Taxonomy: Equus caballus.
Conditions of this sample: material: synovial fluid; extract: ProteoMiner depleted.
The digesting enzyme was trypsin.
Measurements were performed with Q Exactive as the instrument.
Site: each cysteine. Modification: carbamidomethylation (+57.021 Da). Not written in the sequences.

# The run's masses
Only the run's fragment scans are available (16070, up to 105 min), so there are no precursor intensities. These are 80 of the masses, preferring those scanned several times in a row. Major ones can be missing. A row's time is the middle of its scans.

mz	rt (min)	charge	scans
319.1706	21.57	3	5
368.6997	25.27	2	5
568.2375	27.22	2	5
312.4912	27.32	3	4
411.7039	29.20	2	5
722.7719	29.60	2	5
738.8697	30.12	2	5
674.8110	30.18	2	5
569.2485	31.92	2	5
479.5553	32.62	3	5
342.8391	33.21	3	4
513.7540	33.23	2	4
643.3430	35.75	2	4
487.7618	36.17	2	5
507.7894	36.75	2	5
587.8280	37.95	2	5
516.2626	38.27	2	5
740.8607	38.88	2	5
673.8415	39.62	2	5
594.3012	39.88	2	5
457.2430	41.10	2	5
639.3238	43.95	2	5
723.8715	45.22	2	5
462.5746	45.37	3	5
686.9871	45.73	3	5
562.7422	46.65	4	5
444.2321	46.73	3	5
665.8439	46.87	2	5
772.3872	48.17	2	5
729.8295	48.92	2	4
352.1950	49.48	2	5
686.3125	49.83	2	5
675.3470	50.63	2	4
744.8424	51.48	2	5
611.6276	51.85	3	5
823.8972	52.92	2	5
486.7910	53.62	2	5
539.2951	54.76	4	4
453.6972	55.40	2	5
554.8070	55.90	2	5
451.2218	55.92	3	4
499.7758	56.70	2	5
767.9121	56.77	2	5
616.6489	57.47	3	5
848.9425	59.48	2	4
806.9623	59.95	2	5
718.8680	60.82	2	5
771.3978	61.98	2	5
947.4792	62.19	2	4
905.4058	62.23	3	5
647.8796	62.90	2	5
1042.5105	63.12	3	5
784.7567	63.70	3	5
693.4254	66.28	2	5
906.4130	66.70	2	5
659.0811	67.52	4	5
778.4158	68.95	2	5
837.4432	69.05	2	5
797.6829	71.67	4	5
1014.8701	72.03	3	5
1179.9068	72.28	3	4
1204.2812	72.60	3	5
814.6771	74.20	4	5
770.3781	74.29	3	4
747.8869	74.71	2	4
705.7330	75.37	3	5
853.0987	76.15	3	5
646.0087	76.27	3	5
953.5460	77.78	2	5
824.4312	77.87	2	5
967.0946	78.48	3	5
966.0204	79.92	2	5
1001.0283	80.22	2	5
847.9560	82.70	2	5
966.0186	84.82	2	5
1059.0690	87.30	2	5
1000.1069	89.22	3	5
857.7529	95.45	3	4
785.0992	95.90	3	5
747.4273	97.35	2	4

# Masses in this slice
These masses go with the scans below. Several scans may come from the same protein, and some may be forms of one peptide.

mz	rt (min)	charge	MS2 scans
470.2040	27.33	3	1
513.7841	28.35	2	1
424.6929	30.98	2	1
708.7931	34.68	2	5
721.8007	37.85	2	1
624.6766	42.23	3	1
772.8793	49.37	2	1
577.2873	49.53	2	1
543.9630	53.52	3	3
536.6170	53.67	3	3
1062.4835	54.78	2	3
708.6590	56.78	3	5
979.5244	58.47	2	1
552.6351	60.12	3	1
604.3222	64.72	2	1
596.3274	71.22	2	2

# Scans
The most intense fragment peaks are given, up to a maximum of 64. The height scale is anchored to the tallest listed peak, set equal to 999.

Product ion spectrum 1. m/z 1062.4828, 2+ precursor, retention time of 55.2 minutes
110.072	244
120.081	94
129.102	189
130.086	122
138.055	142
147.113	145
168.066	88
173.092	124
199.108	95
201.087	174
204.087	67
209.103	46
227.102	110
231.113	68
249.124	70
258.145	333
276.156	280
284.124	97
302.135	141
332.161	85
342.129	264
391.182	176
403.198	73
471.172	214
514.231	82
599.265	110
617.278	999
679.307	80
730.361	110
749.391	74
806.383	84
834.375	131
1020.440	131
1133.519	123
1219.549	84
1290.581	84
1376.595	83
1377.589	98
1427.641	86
Peak identities:
y1 147.113
y2 276.156
y3 391.182
y5 617.278
y6 730.361
y10 1219.549
y11 1290.581
y12 1427.641
b2 201.087
b3 302.135
b7 834.375
b9 1020.440
b10 1133.519
y1-H2O 129.102
y1-NH3 130.086
y2-H2O 258.145
y5-H2O 599.265
b3-H2O 284.124
b6-H2O 679.307
b12-H2O 1376.595
a2 173.092
a7 806.383
internal PE-CO 199.108
internal HA 209.103
internal PE 227.102
internal TF-H2O 231.113
internal TF 249.124
internal PED 342.129
internal PEDE 471.172
imm(H) 110.072
imm(F) 120.081
b12-H2O M+1 1377.589
Assignment: AETFTFHADICTLPEDEK
Confidence: very high, 99%
From: Albumin (ALB, P35747)

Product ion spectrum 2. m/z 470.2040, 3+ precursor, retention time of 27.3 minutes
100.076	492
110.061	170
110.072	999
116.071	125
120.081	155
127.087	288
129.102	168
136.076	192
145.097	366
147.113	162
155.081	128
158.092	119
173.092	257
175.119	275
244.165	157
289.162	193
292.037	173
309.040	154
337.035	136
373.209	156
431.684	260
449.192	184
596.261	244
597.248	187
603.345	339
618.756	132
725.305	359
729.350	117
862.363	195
Peak identities:
y1 175.119
y3 289.162
y4 449.192
y5 596.261
y6 725.305
y7 862.363
y7²⁺ 431.684
y11²⁺ 618.756
b2 173.092
y1-NH3 158.092
b2-H2O 155.081
a2 145.097
imm(H) 110.072
imm(F) 120.081
Assignment: ATSGTEHQ(deam)FCGGR
Confidence: very high, 98%
From: Procollagen C-endopeptidase enhancer (PCOLCE, F6WZ69)

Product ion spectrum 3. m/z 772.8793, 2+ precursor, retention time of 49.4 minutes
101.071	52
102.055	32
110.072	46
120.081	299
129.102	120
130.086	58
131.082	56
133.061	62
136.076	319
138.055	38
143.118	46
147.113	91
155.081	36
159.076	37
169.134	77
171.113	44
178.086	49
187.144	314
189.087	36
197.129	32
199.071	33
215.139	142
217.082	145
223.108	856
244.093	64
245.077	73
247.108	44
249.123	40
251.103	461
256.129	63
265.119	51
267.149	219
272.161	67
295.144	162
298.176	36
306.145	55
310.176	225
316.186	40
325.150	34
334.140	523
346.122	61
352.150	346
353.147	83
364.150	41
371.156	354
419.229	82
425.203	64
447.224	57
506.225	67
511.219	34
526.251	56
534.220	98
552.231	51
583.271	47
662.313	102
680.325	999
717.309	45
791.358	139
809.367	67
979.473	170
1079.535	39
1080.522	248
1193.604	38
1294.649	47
Peak identities:
y1 147.113
y2 310.176
y3 425.203
y4 526.251
y5 583.271
y6 680.325
y7 809.367
y9 979.473
y10 1080.522
y11 1193.604
y12 1294.649
b2 251.103
b3 352.150
y1-H2O 129.102
y1-NH3 130.086
y6-H2O 662.313
y7-H2O 791.358
b3-H2O 334.140
b4-H2O 447.224
a2 223.108
internal TG-CO 131.082
internal GL-CO 143.118
internal PG 155.081
internal TG 159.076
internal GL 171.113
internal TI-CO 187.144
internal TD-CO 189.087
internal TI-H2O 197.129
internal TD-H2O 199.071
internal TI 215.139
internal TD 217.082
internal YT-H2O 247.108
internal PGT 256.129
internal YT 265.119
internal ITG 272.161
internal TIT-H2O 298.176
internal TIT 316.186
internal PGTD 371.156
internal PGTDY 534.220
imm(Y) 136.076
Assignment: SYTITGLQ(deam)PGTDYK
Confidence: very high, 99%
From: Fibronectin (FN1, Q28377)

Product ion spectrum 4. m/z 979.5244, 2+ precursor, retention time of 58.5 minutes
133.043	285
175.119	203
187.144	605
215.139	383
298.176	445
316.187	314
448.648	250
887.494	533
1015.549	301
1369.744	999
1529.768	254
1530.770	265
Peak identities:
y1 175.119
y8 887.494
y9 1015.549
y13 1369.744
y14 1529.768
b2 215.139
b3 316.187
b3-H2O 298.176
a2 187.144
imm(C(cam)) 133.043
y14 M+1 1530.770
Assignment: TLTICPGSIQPLSSQSLR
Confidence: high, 90%
From: Chondroitin sulfate proteoglycan 4 (CSPG4, F6T201)

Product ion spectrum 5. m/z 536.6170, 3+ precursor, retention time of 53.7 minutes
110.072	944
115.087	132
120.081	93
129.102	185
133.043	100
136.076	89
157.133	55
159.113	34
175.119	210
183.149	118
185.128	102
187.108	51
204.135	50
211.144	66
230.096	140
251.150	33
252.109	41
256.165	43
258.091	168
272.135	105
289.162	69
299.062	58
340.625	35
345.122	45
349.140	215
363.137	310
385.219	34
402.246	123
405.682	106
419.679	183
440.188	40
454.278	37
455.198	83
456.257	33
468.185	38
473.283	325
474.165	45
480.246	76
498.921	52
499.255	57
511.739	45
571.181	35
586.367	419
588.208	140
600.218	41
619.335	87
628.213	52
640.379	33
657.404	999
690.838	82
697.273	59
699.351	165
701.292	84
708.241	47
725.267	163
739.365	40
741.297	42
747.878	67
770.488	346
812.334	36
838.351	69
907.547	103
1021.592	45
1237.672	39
Peak identities:
y1 175.119
y2 289.162
y3 402.246
y4 473.283
y5 586.367
y6 657.404
y7 770.488
y8 907.547
y8²⁺ 454.278
y9 1021.592
y11 1237.672
y11²⁺ 619.335
y12²⁺ 699.351
y13²⁺ 747.878
y13³⁺ 498.921
b2 211.144
b6 701.292
b7 838.351
b7²⁺ 419.679
b9²⁺ 511.739
y2-NH3 272.135
y3-NH3 385.219
y4-NH3 456.257
y6-NH3 640.379
y12-NH3²⁺ 690.838
y13-NH3²⁺ 739.365
a2 183.149
internal LA-CO 157.133
internal LA 185.128
internal PC-CO 230.096
internal HL 251.150
internal NH 252.109
internal ALA 256.165
internal PC 258.091
internal PCS 345.122
internal SENH 468.185
internal PCSE 474.165
internal PCSEN 588.208
internal PCSENH 725.267
imm(H) 110.072
imm(C(cam)) 133.043
y13³⁺ M+1 499.255
Assignment: LPCSENHLALALNR
Confidence: very high, 99%
From: Albumin (ALB, P35747)

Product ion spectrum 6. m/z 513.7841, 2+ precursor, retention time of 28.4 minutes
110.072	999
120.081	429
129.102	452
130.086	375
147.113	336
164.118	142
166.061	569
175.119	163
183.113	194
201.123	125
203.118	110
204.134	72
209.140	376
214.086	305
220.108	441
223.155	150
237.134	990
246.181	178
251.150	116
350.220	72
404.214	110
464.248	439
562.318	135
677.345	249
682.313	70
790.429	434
Peak identities:
y1 147.113
y2 246.181
y5 562.318
y6 677.345
y7 790.429
y8²⁺ 464.248
b2 237.134
b3 350.220
y1-H2O 129.102
y1-NH3 130.086
a2 209.140
internal HL-CO 223.155
internal HL 251.150
imm(H) 110.072
Assignment: VHLDSTQVK
Confidence: very high, 99%
From: Cartilage intermediate layer protein (CILP, F7C2J3)

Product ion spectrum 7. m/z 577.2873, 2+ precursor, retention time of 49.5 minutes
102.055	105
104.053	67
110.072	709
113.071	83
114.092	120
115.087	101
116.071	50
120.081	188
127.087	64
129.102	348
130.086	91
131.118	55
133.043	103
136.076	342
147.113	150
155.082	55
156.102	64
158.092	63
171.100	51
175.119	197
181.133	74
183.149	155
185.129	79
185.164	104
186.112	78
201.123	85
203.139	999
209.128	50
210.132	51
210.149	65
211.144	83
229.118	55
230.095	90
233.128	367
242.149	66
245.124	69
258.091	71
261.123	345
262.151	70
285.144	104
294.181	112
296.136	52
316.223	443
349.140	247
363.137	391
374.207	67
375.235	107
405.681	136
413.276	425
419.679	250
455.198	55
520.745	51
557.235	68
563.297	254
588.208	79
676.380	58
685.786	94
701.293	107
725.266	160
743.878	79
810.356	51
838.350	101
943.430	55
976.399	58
Compared with scan 5, this peptide measures about 454.27 Da lighter. Shared peaks include scan 5's b2, b6, b7 and b7²⁺. Moved by the same mass, divided by the ion's charge: that scan's y6 to 203.139 (y2 here), y7 to 316.223 (y3 here), y13²⁺ to 520.745 (y9²⁺ here).
Peak identities:
y2 203.139
y3 316.223
y8 943.430
y9²⁺ 520.745
b2 211.144
b6 701.293
b7 838.350
b7²⁺ 419.679
y1-H2O 114.092
y2-H2O 185.129
a2 183.149
a7 810.356
internal PCSEN 588.208
internal PCSENH 725.266
imm(E) 102.055
imm(H) 110.072
imm(C(cam)) 133.043
Assignment: LPCSENHLAL
Confidence: high, 95%
From: Albumin (ALB, P35747)

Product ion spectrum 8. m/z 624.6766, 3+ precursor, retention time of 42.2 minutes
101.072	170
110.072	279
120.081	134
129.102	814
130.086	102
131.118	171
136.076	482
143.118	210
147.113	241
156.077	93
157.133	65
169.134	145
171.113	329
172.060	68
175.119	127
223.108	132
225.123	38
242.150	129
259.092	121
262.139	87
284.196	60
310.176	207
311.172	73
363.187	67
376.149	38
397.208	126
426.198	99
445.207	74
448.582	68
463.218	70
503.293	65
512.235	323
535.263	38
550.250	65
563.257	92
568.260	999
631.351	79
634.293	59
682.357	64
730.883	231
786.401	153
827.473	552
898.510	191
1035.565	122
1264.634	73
Peak identities:
y1 175.119
y4 503.293
y5 631.351
y7 827.473
y8 898.510
y9 1035.565
y11 1264.634
y12²⁺ 682.357
y13²⁺ 730.883
b2 171.113
b3 284.196
y14-NH3²⁺ 786.401
a2 143.118
internal PVN 311.172
internal PVND 426.198
internal PVNDH 563.257
internal PVNDHA 634.293
imm(Q) 101.072
imm(H) 110.072
Assignment: VAIQPVNDHAPVQTINR
Confidence: very high, 99%
From: Chondroitin sulfate proteoglycan 4 (CSPG4, F6T201)

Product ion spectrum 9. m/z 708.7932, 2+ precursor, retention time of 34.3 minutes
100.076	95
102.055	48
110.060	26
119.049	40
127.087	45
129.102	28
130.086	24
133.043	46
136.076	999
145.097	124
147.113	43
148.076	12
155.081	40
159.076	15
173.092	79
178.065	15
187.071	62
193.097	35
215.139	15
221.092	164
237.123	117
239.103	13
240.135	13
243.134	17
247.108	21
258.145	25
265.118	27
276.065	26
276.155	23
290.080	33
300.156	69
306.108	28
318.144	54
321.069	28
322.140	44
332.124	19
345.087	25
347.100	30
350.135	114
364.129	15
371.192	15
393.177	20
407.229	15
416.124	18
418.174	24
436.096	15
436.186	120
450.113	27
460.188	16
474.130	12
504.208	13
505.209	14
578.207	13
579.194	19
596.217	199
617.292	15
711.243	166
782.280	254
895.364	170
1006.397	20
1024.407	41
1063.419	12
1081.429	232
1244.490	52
Peak identities:
y1 147.113
y2 276.155
y3 436.186
y4 596.217
y5 711.243
y6 782.280
y7 895.364
y8 1024.407
y9 1081.429
y10 1244.490
b2 173.092
b4 393.177
y1-H2O 129.102
y1-NH3 130.086
y2-H2O 258.145
y3-H2O 418.174
y4-H2O 578.207
y4-NH3 579.194
y8-H2O 1006.397
y9-H2O 1063.419
b2-H2O 155.081
b3-H2O 318.144
b5-H2O 504.208
b6-H2O 617.292
a2 145.097
internal GE-CO 159.076
internal GE 187.071
internal YG-CO 193.097
internal EL-CO 215.139
internal YG 221.092
internal TY-CO 237.123
internal EL 243.134
internal TY-H2O 247.108
internal TY 265.118
internal DC 276.065
internal CE 290.080
internal GEL 300.156
internal CC 321.069
internal TYG 322.140
internal YGE-H2O 332.124
internal ADC 347.100
internal YGE 350.135
internal GELA 371.192
internal DCC 436.096
internal CCE 450.113
internal LADC 460.188
imm(E) 102.055
imm(C(cam)) 133.043
imm(Y) 136.076
Assignment: ATYGELADCCEK
Confidence: very high, 99%
From: Albumin (ALB, P35747)

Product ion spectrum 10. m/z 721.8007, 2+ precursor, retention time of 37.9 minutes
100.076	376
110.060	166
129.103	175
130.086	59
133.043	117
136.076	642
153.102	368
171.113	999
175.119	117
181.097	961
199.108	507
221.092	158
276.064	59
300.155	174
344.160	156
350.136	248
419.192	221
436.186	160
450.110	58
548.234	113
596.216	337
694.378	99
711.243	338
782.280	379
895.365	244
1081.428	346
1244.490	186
Against scan 9, this peptide measures about 26.02 Da heavier. The peaks in common include that scan's y3, y4, y5, y6, y7, y9 and y10. Moved by the same mass: scan 9's b2 to 199.108, b4 to 419.192.
Peak identities:
y3 436.186
y4 596.216
y5 711.243
y6 782.280
y7 895.365
y9 1081.428
y10 1244.490
b2 199.108
b4 419.192
b5 548.234
y1-H2O 129.103
y1-NH3 130.086
b2-H2O 181.097
b3-H2O 344.160
a2 171.113
internal YG 221.092
internal DC 276.064
internal GEL 300.155
internal YGE 350.136
internal CCE 450.110
imm(C(cam)) 133.043
imm(Y) 136.076
Assignment: (+26)-ATYGELADCCEK
Confidence: high, 85%
From: Albumin (ALB, P35747)

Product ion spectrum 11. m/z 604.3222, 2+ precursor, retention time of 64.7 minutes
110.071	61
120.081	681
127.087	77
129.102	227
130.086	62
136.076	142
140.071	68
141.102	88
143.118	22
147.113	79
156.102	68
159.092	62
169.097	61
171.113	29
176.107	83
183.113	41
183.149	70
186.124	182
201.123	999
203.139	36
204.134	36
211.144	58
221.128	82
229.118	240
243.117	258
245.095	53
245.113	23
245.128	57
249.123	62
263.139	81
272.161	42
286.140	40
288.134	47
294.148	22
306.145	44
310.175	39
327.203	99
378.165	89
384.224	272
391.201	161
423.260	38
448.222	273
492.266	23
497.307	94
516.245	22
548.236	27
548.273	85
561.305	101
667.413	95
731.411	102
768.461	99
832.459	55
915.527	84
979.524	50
Peak identities:
y1 147.113
y2 294.148
y3 391.201
y4 448.222
y5 561.305
y7 731.411
y8 832.459
y9 979.524
b2 229.118
y1-H2O 129.102
y1-NH3 130.086
y3-CH4SO 327.203
y4-CH4SO 384.224
y5-CH4SO 497.307
y7-CH4SO 667.413
y8-CH4SO 768.461
y9-CH4SO 915.527
b5-H2O 516.245
a2 201.123
internal GL-CO 143.118
internal GL 171.113
internal FT-CO 221.128
internal PM(ox) 245.095
internal FT 249.123
internal TGL 272.161
internal FTG-H2O 288.134
internal FTG 306.145
imm(F) 120.081
Assignment: DIFTGLIGPM(ox)K
Confidence: very high, 99%
From: Ceruloplasmin (CP, F6PQ46)

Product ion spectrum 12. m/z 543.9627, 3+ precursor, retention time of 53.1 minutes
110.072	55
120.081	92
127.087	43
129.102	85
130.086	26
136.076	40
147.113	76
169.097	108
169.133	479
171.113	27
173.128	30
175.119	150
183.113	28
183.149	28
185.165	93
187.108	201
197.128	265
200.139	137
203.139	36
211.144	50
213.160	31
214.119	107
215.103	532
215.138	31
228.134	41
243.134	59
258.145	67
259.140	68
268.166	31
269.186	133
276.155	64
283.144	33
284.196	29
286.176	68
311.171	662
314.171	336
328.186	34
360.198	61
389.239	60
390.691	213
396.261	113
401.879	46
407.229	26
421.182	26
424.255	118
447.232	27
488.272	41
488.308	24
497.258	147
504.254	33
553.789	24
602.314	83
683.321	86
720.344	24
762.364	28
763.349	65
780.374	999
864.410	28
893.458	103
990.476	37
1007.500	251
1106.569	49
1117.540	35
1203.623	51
Peak identities:
y1 175.119
y3 360.198
y4 497.258
y6 683.321
y7 780.374
y7²⁺ 390.691
y8 893.458
y8²⁺ 447.232
y9 1007.500
y9²⁺ 504.254
y10 1106.569
y10²⁺ 553.789
y11 1203.623
y11²⁺ 602.314
b2 215.103
b3 314.171
y7-H2O 762.364
y7-NH3 763.349
y9-NH3 990.476
a2 187.108
a3 286.176
internal PV-CO 169.133
internal LP-CO 183.149
internal VL-CO 185.165
internal PV 197.128
internal NL-CO 200.139
internal LP 211.144
internal VL 213.160
internal VN 214.119
internal NL 228.134
internal LPG 268.166
internal PVN 311.171
internal DVL 328.186
internal PGEH 421.182
internal LPVN 424.255
imm(H) 110.072
Assignment: VDVLPVNLPGEHGQR
Confidence: very high, 99%
From: Fibronectin (FN1, Q28377)

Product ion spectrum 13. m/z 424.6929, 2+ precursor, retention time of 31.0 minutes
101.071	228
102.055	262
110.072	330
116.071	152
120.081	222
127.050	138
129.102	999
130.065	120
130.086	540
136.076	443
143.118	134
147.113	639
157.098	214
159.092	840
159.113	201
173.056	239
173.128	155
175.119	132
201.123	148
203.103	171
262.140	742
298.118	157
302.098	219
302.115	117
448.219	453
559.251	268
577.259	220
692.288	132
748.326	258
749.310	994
Peak identities:
y1 147.113
y2 262.140
y3 448.219
y4 577.259
y5 692.288
y6 749.310
b2 157.098
y1-NH3 130.086
y4-H2O 559.251
a2 129.102
internal GD 173.056
internal GDQ(deam) 302.098
internal WD 302.115
imm(W) 159.092
Assignment: VGDQ(deam)WDK
Confidence: very high, 99%
From: Fibronectin (FN1, Q28377)

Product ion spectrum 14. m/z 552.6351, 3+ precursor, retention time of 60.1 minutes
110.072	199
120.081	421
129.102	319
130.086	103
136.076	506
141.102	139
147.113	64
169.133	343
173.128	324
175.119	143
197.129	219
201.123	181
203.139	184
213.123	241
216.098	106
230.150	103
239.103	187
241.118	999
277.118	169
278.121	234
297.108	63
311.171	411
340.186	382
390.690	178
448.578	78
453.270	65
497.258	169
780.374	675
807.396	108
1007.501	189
Against scan 12, the neutral mass is about 26.02 Da heavier. The peaks in common include that scan's y1, y4, y7, y7²⁺ and y9. Moved by the same mass: that scan's b2 to 241.118, b3 to 340.186.
Peak identities:
y1 175.119
y4 497.258
y7 780.374
y7²⁺ 390.690
y9 1007.501
b2 241.118
b3 340.186
b4 453.270
a2 213.123
internal PV-CO 169.133
internal PV 197.129
internal PVN 311.171
imm(H) 110.072
Assignment: (+26)-VDVLPVNLPGEHGQR
Confidence: high, 85%
From: Fibronectin (FN1, Q28377)

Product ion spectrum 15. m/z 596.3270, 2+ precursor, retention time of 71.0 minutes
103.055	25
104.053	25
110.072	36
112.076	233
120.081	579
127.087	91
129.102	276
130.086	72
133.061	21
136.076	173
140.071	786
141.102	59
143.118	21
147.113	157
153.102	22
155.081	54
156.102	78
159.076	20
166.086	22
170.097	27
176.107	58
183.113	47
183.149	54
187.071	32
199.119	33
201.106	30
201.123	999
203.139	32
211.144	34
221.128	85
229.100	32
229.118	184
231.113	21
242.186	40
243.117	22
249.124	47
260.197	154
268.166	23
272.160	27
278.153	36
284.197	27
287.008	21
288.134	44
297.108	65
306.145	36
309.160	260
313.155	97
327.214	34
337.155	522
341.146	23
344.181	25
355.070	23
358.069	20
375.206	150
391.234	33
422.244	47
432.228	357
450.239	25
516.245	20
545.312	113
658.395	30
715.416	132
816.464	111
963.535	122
Compared with scan 11, this peptide measures about 15.99 Da lighter. The peaks in common include scan 11's b2 and y1. Moved by the same mass: that scan's y2 to 278.153, y3 to 375.206, y4 to 432.228, y5 to 545.312, y7 to 715.416.
Peak identities:
y1 147.113
y2 278.153
y3 375.206
y4 432.228
y5 545.312
y6 658.395
y7 715.416
y8 816.464
y9 963.535
b2 229.118
y1-H2O 129.102
y1-NH3 130.086
b5-H2O 516.245
a2 201.123
internal GP-CO 127.087
internal GP 155.081
internal TG 159.076
internal PM-CO 201.106
internal FT-CO 221.128
internal PM 229.100
internal FT-H2O 231.113
internal FT 249.124
internal IGP 268.166
internal TGL 272.160
internal GLI 284.197
internal FTG-H2O 288.134
internal FTG 306.145
imm(M) 104.053
imm(F) 120.081
Assignment: DIFTGLIGPMK
Confidence: very high, 99%
From: Ceruloplasmin (CP, F6PQ46)

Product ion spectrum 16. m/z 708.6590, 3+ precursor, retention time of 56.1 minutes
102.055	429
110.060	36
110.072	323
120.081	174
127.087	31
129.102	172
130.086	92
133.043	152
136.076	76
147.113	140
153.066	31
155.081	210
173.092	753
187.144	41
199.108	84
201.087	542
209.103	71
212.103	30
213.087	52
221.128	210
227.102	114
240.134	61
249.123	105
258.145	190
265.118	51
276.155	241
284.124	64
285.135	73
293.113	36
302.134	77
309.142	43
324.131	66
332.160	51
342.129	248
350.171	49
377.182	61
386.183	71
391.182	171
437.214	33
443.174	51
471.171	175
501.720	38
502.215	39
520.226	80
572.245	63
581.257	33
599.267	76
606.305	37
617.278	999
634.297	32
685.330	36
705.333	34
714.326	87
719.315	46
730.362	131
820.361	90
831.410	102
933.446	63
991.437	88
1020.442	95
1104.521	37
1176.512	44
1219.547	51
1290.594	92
Same neutral mass as scan 1, in a different charge state. The peaks in common include scan 1's b9, y1, y2, y3, y5, y6, y10 and y11.
Peak identities:
y1 147.113
y2 276.155
y3 391.182
y4 520.226
y5 617.278
y5²⁺ 309.142
y6 730.362
y7 831.410
y8 991.437
y9 1104.521
y10 1219.547
y11 1290.594
y12²⁺ 714.326
b2 201.087
b3 302.134
b9 1020.442
y1-H2O 129.102
y1-NH3 130.086
y2-H2O 258.145
y4-H2O 502.215
y5-H2O 599.267
b3-H2O 284.124
b9-H2O²⁺ 501.720
a2 173.092
internal PE-CO 199.108
internal HA 209.103
internal TF-CO 221.128
internal PE 227.102
internal TF 249.123
internal FH 285.135
internal HAD 324.131
internal TFT-H2O 332.160
internal PED 342.129
internal TFT 350.171
internal TFH 386.183
internal HADI 437.214
internal PEDE 471.171
imm(E) 102.055
imm(H) 110.072
imm(F) 120.081
imm(C(cam)) 133.043
Assignment: AETFTFHADICTLPEDEK
Confidence: very high, 99%
From: Albumin (ALB, P35747)

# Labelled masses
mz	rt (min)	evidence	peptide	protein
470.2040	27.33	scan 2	ATSGTEHQ(deam)FCGGR	PCOLCE
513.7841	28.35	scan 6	VHLDSTQVK	CILP
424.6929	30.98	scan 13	VGDQ(deam)WDK	FN1
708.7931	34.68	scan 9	ATYGELADCCEK	ALB
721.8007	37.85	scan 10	(+26)-ATYGELADCCEK	ALB
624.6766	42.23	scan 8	VAIQPVNDHAPVQTINR	CSPG4
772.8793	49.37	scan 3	SYTITGLQ(deam)PGTDYK	FN1
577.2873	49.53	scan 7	LPCSENHLAL	ALB
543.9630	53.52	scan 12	VDVLPVNLPGEHGQR	FN1
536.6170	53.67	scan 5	LPCSENHLALALNR	ALB
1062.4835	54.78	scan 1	AETFTFHADICTLPEDEK	ALB
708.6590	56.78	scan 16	AETFTFHADICTLPEDEK	ALB
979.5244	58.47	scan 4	TLTICPGSIQPLSSQSLR	CSPG4
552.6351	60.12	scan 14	(+26)-VDVLPVNLPGEHGQR	FN1
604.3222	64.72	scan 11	DIFTGLIGPM(ox)K	Ceruloplasmin (F6PQ46)
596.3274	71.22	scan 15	DIFTGLIGPMK	Ceruloplasmin (F6PQ46)

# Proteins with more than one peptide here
- Scans 1, 5, 7, 9, 10 and 16: 4 peptides of Albumin (ALB, P35747). These scans cover residues 106-117, 469-482 and 527-544 of its 607 residues.
- Scans 3, 12, 13 and 14: 3 peptides of Fibronectin (FN1, Q28377). These scans cover residues 480-486, 939-953 and 1958-1971 of its 2477 residues.
- Scans 4 and 8: 2 peptides of Chondroitin sulfate proteoglycan 4 (CSPG4, F6T201). These scans cover residues 1014-1030 and 1594-1611 of its 2326 residues.